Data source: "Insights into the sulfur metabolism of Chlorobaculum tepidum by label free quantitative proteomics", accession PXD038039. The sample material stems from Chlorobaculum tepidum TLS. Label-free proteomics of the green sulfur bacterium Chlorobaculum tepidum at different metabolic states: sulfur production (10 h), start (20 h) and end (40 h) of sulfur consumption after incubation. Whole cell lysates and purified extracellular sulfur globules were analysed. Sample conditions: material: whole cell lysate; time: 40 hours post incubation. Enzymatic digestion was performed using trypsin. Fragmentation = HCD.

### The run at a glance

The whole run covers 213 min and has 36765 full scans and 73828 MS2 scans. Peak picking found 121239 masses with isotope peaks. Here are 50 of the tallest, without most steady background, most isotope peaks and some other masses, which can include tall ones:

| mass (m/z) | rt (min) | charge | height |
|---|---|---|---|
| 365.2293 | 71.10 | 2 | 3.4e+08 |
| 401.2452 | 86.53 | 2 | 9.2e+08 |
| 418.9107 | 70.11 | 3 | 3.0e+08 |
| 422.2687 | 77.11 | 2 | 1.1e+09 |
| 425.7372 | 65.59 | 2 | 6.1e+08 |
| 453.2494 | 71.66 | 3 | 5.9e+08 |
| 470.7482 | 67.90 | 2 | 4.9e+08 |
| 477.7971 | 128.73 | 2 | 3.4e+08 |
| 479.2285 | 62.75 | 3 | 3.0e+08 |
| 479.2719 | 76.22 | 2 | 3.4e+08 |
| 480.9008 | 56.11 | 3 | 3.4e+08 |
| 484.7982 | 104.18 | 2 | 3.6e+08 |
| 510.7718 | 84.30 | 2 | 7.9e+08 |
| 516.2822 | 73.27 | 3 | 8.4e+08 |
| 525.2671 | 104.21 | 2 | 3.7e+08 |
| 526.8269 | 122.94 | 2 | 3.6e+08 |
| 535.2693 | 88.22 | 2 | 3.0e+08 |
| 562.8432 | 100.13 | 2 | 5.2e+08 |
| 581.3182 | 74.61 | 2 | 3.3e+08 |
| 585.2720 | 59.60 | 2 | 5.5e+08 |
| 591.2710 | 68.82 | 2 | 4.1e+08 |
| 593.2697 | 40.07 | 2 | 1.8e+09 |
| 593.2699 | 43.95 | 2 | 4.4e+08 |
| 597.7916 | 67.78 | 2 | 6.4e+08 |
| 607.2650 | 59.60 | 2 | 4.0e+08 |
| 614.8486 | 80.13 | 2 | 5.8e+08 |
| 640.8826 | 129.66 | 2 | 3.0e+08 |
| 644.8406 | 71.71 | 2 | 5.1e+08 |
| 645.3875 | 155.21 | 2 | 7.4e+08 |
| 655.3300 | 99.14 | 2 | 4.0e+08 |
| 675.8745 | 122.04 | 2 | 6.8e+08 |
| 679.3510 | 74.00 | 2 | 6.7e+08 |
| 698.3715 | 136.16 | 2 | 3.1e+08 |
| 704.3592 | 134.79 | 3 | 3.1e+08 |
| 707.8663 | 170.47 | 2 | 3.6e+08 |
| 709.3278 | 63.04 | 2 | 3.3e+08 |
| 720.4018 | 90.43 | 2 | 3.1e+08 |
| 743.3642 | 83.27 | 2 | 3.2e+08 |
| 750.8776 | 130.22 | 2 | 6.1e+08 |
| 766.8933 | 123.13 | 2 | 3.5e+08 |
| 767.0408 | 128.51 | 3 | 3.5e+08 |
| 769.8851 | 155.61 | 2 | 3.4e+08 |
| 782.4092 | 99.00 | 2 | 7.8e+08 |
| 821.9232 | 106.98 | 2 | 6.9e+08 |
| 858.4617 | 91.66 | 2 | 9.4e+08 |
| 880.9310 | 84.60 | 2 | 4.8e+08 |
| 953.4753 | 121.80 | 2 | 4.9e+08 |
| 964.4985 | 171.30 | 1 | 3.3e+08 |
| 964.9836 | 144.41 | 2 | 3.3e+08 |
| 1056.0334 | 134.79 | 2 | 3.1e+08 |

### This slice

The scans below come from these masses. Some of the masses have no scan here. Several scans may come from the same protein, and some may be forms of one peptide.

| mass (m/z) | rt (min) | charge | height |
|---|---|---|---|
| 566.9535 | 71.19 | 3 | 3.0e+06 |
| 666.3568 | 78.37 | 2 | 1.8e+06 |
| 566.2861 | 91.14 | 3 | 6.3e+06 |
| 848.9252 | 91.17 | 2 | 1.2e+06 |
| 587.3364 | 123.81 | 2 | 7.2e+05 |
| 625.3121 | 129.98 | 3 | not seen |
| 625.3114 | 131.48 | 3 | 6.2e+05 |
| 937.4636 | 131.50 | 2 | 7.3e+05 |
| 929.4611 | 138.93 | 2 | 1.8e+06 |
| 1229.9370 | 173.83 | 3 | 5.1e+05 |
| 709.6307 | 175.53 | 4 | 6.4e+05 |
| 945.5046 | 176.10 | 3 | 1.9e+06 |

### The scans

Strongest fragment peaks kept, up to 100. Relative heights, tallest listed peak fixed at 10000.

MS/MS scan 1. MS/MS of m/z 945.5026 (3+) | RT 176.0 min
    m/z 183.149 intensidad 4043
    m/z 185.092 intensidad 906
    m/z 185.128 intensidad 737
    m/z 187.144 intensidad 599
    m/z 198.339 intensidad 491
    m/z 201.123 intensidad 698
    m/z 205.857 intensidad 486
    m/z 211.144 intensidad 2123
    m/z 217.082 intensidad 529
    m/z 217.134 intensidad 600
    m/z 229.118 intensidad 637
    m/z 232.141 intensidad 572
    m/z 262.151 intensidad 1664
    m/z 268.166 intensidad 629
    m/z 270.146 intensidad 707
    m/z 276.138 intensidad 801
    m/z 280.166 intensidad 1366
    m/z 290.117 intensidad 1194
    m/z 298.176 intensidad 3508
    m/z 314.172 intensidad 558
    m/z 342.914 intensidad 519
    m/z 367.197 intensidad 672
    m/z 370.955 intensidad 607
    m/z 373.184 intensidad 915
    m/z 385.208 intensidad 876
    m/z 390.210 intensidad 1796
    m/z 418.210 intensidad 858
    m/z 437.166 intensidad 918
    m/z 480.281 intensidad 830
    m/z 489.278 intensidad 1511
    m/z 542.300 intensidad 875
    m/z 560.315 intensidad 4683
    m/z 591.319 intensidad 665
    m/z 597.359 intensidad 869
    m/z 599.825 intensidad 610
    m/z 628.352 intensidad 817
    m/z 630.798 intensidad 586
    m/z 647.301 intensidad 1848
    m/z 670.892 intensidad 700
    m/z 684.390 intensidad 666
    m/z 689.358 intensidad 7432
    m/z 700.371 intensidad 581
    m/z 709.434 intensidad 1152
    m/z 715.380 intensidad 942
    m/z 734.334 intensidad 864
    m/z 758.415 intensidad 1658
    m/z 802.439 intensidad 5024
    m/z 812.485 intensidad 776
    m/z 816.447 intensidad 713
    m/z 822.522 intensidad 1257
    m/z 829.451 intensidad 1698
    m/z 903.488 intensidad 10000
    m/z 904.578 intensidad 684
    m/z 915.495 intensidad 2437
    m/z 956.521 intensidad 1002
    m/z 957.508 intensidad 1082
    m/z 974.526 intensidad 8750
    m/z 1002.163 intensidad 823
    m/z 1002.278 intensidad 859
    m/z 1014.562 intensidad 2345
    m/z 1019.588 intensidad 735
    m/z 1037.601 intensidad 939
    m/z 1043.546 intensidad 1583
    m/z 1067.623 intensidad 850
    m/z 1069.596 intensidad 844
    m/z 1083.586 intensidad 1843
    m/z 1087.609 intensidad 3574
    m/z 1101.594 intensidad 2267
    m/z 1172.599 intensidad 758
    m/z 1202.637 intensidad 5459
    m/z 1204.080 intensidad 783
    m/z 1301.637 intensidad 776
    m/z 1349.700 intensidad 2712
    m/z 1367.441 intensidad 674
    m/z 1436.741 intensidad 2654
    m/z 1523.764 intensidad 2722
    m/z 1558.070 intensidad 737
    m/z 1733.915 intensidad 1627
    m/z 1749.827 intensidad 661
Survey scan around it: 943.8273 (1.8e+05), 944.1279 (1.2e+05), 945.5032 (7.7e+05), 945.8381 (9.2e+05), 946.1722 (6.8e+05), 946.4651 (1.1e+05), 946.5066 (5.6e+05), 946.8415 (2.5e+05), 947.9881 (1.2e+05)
Call: AAM[Oxidation]KPISSLVSPLSSFDLATLEAVQSR (high)
Annotated peaks: 183.149 -> int(PI-CO), 185.092 -> int(SP), 185.128 -> int(LA), 201.123 -> int(IS), 211.144 -> int(PI), 229.118 -> int(DL), 262.151 -> y2, 276.138 -> int(M[Oxidation]K), 280.166 -> int(PIS-H2O), 290.117 -> b3, 298.176 -> int(PIS), 314.172 -> int(LEA), 373.184 -> y3-NH3, 385.208 -> int(PISS), 390.210 -> y3, 418.210 -> b4, 437.166 -> int(SSFD), 489.278 -> y4, 542.300 -> y5-H2O, 560.315 -> y5, 591.319 -> b12-NH3²⁺, 597.359 -> int(PISSLV), 599.825 -> b12²⁺, 628.352 -> b6, 647.301 -> int(PLSSFD), 689.358 -> y6, 715.380 -> b7, 802.439 -> y7, 903.488 -> y8, 915.495 -> b9, 956.521 -> y9-H2O, 957.508 -> y9-NH3, 974.526 -> y9, 1014.562 -> b10, 1037.601 -> b11-CH4SO, 1069.596 -> y10-H2O, 1083.586 -> b11-H2O, 1087.609 -> y10, 1101.594 -> b11, 1202.637 -> y11, 1349.700 -> y12, 1436.741 -> y13, 1523.764 -> y14, 1733.915 -> y16

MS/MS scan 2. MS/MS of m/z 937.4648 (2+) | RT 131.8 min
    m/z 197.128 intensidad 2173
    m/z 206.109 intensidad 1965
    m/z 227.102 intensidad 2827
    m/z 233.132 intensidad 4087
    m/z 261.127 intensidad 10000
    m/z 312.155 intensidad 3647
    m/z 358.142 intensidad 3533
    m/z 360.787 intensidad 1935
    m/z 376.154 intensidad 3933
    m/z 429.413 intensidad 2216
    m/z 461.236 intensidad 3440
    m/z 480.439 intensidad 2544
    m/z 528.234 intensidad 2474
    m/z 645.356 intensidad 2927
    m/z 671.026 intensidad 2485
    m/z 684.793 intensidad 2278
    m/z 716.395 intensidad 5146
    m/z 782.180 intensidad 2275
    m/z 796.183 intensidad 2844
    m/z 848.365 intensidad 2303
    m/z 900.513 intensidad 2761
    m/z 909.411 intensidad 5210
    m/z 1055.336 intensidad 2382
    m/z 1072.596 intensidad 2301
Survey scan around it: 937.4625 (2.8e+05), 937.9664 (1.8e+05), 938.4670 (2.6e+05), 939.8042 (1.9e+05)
Call: M[Oxidation]LDPEAETAAIAAIDQAK (fairly high)
Annotated peaks: 197.128 -> b2-CH4SO, 227.102 -> int(PE), 233.132 -> a2, 261.127 -> b2, 312.155 -> b3-CH4SO, 358.142 -> b3-H2O, 376.154 -> b3, 461.236 -> y4, 528.234 -> int(PEAET), 645.356 -> y6, 716.395 -> y7, 900.513 -> y9, 1072.596 -> y11

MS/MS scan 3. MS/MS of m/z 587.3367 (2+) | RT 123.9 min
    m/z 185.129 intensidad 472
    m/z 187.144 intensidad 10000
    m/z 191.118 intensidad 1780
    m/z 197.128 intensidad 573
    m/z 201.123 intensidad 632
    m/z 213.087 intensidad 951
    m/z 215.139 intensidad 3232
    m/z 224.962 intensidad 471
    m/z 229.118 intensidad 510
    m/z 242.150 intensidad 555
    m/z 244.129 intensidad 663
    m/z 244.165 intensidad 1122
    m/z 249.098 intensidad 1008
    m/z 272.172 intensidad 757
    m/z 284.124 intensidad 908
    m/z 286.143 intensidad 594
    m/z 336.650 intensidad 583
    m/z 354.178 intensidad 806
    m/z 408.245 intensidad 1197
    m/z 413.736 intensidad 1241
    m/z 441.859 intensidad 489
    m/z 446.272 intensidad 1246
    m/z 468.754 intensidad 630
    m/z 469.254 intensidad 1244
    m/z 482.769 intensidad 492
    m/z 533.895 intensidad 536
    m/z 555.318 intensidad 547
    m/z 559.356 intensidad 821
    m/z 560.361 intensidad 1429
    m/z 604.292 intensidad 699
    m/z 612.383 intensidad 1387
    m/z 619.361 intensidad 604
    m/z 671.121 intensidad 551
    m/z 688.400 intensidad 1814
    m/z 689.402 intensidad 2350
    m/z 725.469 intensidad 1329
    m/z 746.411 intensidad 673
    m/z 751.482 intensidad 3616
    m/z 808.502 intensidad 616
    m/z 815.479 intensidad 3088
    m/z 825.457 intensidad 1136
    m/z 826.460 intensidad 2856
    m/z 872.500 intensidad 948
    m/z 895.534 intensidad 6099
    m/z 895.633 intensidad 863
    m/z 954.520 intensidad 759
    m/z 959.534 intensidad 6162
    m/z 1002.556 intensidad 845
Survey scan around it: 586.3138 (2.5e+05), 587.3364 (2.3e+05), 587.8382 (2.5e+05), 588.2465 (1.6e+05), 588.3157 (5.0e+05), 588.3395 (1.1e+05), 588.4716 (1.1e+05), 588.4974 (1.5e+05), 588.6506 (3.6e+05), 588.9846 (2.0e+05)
Call: TIGSPVAM[Oxidation]LIR (fairly high)
Annotated peaks: 187.144 -> a2, 197.128 -> b2-H2O, 215.139 -> b2, 244.165 -> a3, 408.245 -> y7²⁺, 555.318 -> b6, 619.361 -> y5, 751.482 -> y7-CH4SO, 815.479 -> y7, 895.534 -> y9-CH4SO, 959.534 -> y9

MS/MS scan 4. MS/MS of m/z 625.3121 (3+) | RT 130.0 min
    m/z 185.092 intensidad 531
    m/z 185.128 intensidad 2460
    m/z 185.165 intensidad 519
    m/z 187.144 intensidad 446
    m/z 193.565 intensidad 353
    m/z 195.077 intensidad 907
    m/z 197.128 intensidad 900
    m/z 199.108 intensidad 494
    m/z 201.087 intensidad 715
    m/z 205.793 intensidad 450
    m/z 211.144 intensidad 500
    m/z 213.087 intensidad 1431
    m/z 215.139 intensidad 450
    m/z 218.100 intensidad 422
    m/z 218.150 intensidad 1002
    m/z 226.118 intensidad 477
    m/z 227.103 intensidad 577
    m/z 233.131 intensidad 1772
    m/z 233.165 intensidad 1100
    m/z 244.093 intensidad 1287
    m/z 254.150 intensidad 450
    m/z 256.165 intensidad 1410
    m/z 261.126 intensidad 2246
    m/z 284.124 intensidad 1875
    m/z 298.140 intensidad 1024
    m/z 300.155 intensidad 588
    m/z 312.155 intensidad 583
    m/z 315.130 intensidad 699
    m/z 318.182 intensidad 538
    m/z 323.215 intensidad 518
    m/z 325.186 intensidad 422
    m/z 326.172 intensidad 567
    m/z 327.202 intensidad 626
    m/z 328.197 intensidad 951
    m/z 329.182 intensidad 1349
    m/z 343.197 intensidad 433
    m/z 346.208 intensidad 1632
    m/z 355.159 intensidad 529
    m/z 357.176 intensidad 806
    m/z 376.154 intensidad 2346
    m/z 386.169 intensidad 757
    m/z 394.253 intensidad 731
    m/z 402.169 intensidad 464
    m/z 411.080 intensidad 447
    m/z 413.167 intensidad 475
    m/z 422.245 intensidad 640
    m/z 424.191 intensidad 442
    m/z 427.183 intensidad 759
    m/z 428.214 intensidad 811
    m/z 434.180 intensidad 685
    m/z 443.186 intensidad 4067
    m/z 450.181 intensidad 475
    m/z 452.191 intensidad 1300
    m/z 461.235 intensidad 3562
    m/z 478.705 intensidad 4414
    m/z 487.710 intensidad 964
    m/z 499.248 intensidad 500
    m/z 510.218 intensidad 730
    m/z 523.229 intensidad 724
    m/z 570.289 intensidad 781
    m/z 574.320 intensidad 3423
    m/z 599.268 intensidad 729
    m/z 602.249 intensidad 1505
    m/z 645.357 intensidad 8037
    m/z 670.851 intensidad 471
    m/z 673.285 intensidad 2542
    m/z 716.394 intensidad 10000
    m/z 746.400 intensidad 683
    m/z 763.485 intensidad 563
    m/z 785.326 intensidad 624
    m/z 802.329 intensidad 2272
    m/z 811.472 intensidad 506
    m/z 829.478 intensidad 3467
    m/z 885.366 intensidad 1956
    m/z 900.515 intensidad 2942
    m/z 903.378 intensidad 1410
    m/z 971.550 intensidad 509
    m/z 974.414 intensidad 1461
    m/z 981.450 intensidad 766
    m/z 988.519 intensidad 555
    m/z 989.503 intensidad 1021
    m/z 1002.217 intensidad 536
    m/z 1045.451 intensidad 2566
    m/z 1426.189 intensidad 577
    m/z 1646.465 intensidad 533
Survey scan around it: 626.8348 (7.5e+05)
Same neutral mass as scan 2, at another charge, but 2 min earlier. Recurring here: that scan's b2, b3, y4, y6, y7 and y9.
Call: M[Oxidation]LDPEAETAAIAAIDQAK (high)
Annotated peaks: 185.092 -> int(DP-CO), 185.128 -> int(AI), 197.128 -> b2-CH4SO, 199.108 -> int(PE-CO), 201.087 -> int(EA), 213.087 -> int(DP), 218.150 -> y2, 227.103 -> int(PE), 233.131 -> a2, 244.093 -> int(DQ), 256.165 -> int(AAI), 261.126 -> b2, 298.140 -> int(PEA), 300.155 -> int(AID), 312.155 -> b3-CH4SO, 315.130 -> int(DQA), 326.172 -> int(LDP), 327.202 -> int(AAIA), 328.197 -> y3-H2O, 329.182 -> y3-NH3, 346.208 -> y3, 357.176 -> int(IDQ), 376.154 -> b3, 413.167 -> int(DPEA), 427.183 -> int(PEAE), 428.214 -> int(AIDQ), 461.235 -> y4, 574.320 -> y5, 599.268 -> int(PEAETA), 602.249 -> b5, 645.357 -> y6, 673.285 -> b6, 716.394 -> y7, 802.329 -> b7, 811.472 -> y8-H2O, 829.478 -> y8, 885.366 -> b8-H2O, 900.515 -> y9, 903.378 -> b8, 971.550 -> y10, 974.414 -> b9, 981.450 -> b10-CH4SO, 1045.451 -> b10

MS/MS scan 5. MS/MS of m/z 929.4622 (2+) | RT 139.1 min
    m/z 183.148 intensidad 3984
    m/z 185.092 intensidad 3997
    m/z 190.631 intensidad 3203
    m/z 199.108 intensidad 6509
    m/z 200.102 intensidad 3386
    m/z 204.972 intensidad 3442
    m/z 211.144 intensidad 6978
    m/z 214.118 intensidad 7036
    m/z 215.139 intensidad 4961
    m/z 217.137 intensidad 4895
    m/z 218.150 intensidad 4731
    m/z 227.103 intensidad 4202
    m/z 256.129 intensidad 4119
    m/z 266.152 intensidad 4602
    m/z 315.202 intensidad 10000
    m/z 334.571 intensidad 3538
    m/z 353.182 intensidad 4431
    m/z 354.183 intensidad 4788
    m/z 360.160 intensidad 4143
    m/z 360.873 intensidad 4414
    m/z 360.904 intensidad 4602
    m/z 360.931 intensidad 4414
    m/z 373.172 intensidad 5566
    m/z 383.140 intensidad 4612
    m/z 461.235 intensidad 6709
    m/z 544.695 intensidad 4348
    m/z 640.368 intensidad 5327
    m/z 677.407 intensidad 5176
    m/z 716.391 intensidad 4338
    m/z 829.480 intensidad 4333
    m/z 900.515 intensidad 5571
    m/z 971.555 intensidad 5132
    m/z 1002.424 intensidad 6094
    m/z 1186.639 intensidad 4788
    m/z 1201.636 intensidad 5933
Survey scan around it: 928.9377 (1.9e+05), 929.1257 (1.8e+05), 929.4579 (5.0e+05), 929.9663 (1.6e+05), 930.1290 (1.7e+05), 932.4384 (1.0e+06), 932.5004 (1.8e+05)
Compared with scan 4, the neutral mass is about 16.00 Da lighter. Recurring here: that scan's y2, y4, y7, y8, y9 and y10.
Call: MLDPEAETAAIAAIDQAK (fairly high)
Annotated peaks: 217.137 -> a2, 218.150 -> y2, 360.160 -> b3, 373.172 -> int(AETA), 461.235 -> y4, 716.391 -> y7, 829.480 -> y8, 900.515 -> y9, 971.555 -> y10, 1201.636 -> y12

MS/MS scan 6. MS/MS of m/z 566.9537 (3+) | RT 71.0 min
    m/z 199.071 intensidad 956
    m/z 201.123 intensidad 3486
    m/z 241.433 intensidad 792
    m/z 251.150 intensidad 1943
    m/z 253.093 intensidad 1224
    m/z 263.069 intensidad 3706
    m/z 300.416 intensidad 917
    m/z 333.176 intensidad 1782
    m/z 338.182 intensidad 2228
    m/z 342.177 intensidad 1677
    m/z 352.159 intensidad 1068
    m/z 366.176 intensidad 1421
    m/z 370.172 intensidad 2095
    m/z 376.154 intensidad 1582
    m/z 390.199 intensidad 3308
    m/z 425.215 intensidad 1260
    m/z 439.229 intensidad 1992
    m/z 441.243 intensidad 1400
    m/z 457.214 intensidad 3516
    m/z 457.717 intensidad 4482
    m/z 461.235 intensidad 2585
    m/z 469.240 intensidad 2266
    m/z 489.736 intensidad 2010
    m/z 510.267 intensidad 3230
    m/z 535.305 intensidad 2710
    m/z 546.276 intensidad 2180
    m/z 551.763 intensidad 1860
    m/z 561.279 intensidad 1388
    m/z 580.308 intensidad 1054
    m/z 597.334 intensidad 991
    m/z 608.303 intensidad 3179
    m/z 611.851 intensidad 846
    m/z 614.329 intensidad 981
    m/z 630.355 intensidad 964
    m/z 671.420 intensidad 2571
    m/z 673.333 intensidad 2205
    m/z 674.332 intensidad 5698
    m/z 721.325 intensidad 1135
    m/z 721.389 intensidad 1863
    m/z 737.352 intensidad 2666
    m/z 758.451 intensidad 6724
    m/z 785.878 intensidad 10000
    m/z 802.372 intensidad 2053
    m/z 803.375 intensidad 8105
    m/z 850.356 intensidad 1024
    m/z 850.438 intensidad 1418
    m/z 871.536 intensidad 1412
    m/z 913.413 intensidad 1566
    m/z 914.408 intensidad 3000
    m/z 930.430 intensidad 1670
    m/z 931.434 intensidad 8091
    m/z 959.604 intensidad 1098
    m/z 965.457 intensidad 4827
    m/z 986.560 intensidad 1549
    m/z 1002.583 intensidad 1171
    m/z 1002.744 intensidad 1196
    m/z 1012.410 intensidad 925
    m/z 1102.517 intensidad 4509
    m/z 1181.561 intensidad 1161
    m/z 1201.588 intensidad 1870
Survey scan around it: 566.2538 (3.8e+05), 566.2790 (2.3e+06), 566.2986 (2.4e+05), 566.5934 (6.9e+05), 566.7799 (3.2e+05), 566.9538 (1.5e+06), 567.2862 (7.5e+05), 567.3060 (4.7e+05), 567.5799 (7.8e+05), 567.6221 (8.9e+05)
Call: KPGSQVHDELFAGGEK (high)
Annotated peaks: 333.176 -> y3, 352.159 -> int(VHD), 370.172 -> int(PGSQ), 390.199 -> y4, 425.215 -> b8²⁺, 461.235 -> y5, 469.240 -> int(PGSQV), 489.736 -> b9²⁺, 546.276 -> b10²⁺, 551.763 -> y10²⁺, 561.279 -> prec-NH3³⁺, 580.308 -> b6-NH3, 597.334 -> b6, 608.303 -> y6, 721.389 -> y7, 737.352 -> y14²⁺, 785.878 -> y15²⁺, 850.438 -> y8, 965.457 -> y9, 1102.517 -> y10, 1201.588 -> y11
Likely interfering peptide: SLQEYATYR, 2+, precursor 565.78. Ions: 201.123 -> b2, 338.182 -> y2, 439.229 -> y3, 510.267 -> y4, 673.333 -> y5, 802.372 -> y6, 930.430 -> y7

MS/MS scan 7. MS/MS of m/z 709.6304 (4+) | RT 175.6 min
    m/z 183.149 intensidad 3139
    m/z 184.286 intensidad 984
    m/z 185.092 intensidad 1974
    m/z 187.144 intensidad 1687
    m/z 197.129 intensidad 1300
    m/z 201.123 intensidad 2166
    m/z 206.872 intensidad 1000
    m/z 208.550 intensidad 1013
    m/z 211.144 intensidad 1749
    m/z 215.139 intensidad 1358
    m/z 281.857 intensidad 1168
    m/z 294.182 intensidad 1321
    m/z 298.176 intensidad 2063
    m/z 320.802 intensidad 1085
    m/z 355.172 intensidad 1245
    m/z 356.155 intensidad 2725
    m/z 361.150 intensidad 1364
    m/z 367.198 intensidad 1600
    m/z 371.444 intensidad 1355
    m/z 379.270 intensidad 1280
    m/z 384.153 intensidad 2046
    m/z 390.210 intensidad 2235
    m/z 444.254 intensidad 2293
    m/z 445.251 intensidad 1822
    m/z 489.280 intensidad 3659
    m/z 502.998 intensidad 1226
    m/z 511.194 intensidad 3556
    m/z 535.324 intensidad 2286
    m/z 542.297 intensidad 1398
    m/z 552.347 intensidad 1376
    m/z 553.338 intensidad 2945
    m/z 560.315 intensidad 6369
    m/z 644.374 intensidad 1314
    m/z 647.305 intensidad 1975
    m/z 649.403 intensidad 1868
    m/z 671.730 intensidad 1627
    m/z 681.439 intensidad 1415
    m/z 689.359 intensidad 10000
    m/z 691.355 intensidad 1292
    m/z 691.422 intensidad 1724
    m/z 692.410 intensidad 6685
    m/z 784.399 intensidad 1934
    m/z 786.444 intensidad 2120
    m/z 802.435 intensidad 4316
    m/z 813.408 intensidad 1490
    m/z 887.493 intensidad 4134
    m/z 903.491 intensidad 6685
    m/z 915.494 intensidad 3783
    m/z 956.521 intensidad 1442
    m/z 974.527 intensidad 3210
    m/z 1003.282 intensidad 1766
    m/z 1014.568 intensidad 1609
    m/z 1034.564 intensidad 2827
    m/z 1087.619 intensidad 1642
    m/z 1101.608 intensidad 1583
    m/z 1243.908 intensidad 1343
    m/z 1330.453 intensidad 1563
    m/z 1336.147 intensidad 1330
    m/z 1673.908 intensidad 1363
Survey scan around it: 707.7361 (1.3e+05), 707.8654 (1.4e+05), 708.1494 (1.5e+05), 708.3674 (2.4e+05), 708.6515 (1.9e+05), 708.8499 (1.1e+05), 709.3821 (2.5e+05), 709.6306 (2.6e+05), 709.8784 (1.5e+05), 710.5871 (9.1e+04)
Call: AAM[Oxidation]KPISSLVSPLSSFDLATLEAVQSR isolated at M+1 (fairly high)
Annotated peaks: 298.176 -> int(PIS), 390.210 -> y3, 489.280 -> y4, 560.315 -> y5, 647.305 -> int(PLSSFD), 689.359 -> y6, 784.399 -> b8-H2O, 802.435 -> y7, 903.491 -> y8, 915.494 -> b9, 956.521 -> y9-H2O, 974.527 -> y9, 1014.568 -> b10, 1087.619 -> y10, 1101.608 -> b11

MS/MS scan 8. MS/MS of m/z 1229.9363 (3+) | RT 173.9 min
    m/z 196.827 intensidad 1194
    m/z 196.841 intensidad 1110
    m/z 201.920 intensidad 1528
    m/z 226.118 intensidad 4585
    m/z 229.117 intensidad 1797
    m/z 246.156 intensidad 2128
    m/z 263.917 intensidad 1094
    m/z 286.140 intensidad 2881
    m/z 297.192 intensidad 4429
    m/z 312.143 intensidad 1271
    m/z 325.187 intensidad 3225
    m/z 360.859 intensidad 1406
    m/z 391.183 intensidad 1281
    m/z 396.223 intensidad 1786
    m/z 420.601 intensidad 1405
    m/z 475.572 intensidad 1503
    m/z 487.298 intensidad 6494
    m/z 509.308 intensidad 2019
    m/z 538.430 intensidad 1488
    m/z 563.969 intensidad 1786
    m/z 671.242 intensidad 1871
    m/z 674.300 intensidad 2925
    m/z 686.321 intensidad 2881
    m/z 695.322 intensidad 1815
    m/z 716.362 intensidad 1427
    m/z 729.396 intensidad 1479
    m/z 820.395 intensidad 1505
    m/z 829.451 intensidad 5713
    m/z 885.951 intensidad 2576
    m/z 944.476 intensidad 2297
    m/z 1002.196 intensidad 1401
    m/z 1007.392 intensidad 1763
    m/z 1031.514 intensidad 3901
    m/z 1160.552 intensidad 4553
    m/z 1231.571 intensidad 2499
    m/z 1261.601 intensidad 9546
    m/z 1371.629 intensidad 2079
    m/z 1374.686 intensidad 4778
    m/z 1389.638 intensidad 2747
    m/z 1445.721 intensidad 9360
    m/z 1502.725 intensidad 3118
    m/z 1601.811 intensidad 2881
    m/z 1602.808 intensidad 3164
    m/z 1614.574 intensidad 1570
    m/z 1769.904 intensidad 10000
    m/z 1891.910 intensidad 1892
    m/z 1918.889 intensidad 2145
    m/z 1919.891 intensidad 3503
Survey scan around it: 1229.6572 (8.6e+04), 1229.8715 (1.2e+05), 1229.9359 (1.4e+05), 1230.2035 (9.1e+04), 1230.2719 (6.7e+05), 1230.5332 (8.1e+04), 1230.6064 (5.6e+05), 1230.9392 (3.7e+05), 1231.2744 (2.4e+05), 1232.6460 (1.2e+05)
Call: YFTAGESHGPALSAIVEGMPAGVALTESDINDQLAR (fairly high)
Annotated peaks: 226.118 -> int(GPA), 229.117 -> int(VE), 246.156 -> y2, 286.140 -> int(VEG), 325.187 -> int(PAGV), 396.223 -> int(PAGVA), 487.298 -> y4, 509.308 -> int(PAGVAL), 686.321 -> b14-H2O²⁺, 695.322 -> b14²⁺, 716.362 -> y6, 829.451 -> y7, 944.476 -> y8, 1031.514 -> y9, 1160.552 -> y10, 1231.571 -> b12, 1261.601 -> y11, 1371.629 -> b14-H2O, 1374.686 -> y12, 1389.638 -> b14, 1445.721 -> y13, 1502.725 -> b15, 1769.904 -> y17, 1918.889 -> b19, 1919.891 -> b19 M+1

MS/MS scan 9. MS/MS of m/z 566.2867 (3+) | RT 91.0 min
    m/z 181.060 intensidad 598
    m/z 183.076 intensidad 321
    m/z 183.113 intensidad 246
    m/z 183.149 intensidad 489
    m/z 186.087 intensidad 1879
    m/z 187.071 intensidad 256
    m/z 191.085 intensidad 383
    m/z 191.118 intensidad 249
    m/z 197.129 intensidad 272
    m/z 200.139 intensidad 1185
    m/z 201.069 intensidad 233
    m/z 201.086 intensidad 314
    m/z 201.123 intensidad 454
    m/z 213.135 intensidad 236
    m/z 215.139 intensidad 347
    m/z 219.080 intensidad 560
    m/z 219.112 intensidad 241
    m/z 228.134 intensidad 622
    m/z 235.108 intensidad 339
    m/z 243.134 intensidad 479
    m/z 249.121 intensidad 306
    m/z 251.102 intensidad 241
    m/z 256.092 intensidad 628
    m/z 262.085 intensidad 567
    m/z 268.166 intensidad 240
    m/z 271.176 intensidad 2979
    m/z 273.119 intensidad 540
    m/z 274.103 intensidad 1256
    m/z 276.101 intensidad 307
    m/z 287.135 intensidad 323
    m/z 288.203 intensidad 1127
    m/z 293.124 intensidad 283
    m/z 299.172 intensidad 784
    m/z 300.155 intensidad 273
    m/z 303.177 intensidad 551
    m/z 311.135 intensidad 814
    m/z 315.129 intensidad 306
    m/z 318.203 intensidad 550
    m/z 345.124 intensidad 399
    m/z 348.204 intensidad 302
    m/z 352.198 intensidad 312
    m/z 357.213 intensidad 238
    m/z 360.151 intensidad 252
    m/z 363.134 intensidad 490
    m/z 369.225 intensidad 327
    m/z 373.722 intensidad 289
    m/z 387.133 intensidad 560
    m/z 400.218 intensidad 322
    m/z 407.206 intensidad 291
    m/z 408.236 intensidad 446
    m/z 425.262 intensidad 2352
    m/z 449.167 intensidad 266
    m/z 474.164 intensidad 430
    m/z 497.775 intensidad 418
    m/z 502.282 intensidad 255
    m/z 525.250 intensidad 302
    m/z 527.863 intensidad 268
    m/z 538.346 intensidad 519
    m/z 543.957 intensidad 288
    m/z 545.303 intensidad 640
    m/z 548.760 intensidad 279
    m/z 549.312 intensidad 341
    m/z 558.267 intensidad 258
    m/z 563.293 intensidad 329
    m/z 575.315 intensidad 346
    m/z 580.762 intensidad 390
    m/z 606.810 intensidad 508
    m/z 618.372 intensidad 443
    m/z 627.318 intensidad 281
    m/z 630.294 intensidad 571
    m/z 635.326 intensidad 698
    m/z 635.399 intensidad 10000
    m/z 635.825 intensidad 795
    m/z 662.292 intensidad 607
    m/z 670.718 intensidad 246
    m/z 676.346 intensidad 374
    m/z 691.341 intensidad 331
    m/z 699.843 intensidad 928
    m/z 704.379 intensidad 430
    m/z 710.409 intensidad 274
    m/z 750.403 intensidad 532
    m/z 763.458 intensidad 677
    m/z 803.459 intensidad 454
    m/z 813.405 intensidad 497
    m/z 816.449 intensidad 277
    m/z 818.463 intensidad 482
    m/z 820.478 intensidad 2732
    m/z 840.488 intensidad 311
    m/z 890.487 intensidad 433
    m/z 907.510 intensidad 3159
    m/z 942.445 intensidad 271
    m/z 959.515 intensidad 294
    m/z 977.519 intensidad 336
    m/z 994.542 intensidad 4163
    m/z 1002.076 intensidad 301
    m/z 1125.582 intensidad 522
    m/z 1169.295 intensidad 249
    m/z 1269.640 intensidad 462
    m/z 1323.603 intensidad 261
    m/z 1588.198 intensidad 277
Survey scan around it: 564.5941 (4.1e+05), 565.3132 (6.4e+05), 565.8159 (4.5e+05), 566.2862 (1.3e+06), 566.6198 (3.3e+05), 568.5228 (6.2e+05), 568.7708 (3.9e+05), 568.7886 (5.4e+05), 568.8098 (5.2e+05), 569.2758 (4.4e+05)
Call: AGGIEGSMSSGQPIHIR (high)
Annotated peaks: 186.087 -> b3, 187.071 -> int(EG), 191.085 -> int(SM-CO), 201.069 -> int(SM-H2O), 213.135 -> y3²⁺, 215.139 -> int(IE-CO), 219.080 -> int(SM), 228.134 -> int(GGI), 243.134 -> int(IE), 256.092 -> int(EGS-H2O), 271.176 -> y2-NH3, 273.119 -> int(SGQ), 274.103 -> int(EGS), 276.101 -> int(GSM), 288.203 -> y2, 299.172 -> b4, 300.155 -> int(GIE), 318.203 -> y5²⁺, 348.204 -> int(PIH), 360.151 -> int(SSGQ), 363.134 -> int(GSMS), 373.722 -> y6-NH3²⁺, 408.236 -> y3-NH3, 425.262 -> y3, 497.775 -> y9²⁺, 538.346 -> y4, 563.293 -> y10²⁺, 606.810 -> y11²⁺, 618.372 -> y5-NH3, 635.326 -> y12²⁺, 635.399 -> y5, 635.825 -> y12²⁺ M+1, 699.843 -> y13²⁺, 763.458 -> y6, 803.459 -> y7-NH3, 813.405 -> y16²⁺, 820.478 -> y7, 890.487 -> y8-NH3, 907.510 -> y8, 977.519 -> y9-NH3, 994.542 -> y9, 1125.582 -> y10, 1269.640 -> y12

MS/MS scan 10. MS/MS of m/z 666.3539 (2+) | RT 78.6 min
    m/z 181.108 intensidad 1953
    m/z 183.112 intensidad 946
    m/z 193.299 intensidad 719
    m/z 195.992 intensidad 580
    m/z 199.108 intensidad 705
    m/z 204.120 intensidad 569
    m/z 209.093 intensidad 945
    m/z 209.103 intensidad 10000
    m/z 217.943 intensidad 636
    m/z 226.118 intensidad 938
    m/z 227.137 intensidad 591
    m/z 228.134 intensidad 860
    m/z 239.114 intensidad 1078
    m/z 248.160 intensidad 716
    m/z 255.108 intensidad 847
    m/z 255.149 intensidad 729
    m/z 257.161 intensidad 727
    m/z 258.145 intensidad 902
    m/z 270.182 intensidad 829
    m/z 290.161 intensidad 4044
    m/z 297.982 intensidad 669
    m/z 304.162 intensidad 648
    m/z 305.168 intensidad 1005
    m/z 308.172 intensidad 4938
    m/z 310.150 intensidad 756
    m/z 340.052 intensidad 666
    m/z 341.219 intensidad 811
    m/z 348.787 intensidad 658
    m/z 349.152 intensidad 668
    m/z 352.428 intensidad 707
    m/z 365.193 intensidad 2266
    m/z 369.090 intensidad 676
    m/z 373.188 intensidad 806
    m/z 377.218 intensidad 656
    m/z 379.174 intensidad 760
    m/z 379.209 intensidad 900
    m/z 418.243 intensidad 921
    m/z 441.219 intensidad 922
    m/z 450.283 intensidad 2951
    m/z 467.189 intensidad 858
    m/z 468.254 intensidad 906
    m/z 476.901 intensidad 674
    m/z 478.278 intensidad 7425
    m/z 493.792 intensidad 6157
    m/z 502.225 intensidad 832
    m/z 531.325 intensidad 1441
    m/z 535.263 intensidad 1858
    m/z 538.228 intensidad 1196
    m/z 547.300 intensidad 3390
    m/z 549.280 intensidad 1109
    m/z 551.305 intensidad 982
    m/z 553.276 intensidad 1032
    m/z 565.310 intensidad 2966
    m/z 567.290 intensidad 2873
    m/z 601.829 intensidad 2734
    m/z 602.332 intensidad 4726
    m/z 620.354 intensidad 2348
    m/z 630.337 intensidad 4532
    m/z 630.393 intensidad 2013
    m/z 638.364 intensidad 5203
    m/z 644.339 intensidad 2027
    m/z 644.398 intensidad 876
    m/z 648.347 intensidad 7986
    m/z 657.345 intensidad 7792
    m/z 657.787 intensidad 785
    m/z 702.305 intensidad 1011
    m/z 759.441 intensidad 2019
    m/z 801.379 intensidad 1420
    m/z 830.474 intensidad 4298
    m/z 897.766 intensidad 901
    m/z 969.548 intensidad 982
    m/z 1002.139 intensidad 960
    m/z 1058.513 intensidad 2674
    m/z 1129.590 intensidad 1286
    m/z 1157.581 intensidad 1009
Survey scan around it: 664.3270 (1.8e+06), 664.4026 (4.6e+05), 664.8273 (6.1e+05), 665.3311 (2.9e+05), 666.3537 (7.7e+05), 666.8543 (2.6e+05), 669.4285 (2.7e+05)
Call: ETDRAEVLSGVR (fairly high)
Annotated peaks: 257.161 -> y2-NH3, 258.145 -> int(LSG), 418.243 -> y4, 493.792 -> y9²⁺, 502.225 -> b4, 531.325 -> y5, 551.305 -> y10²⁺, 601.829 -> y11²⁺, 630.393 -> y6, 657.345 -> prec-H2O²⁺, 702.305 -> b6, 759.441 -> y7, 801.379 -> b7, 830.474 -> y8, 969.548 -> y9-NH3, 1058.513 -> b10, 1129.590 -> a11, 1157.581 -> b11

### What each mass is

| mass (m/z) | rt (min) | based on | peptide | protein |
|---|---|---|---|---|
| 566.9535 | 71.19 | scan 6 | KPGSQVHDELFAGGEK | aroC |
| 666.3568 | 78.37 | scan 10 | ETDRAEVLSGVR | aroC |
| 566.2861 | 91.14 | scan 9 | AGGIEGSMSSGQPIHIR | aroC |
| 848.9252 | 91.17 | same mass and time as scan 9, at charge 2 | AGGIEGSMSSGQPIHIR | aroC |
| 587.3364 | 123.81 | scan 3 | TIGSPVAM[Oxidation]LIR | aroC |
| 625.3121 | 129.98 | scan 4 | M[Oxidation]LDPEAETAAIAAIDQAK | aroC |
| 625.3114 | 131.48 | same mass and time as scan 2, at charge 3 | M[Oxidation]LDPEAETAAIAAIDQAK | aroC |
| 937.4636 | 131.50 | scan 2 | M[Oxidation]LDPEAETAAIAAIDQAK | aroC |
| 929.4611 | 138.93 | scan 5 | MLDPEAETAAIAAIDQAK | aroC |
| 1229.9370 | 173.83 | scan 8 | YFTAGESHGPALSAIVEGMPAGVALTESDINDQLAR | aroC |
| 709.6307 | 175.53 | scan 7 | AAM[Oxidation]KPISSLVSPLSSFDLATLEAVQSR isolated at M+1 | aroC |
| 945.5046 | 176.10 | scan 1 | AAM[Oxidation]KPISSLVSPLSSFDLATLEAVQSR | aroC |

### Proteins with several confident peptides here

- Scans 1, 2, 3, 4, 5, 6, 7, 8, 9 and 10: 7 peptides of Chorismate synthase (aroC, Q8KCI9). These scans cover residues 4-39, 53-64, 68-78, 197-214, 273-288 and 297-340 of its 397 residues.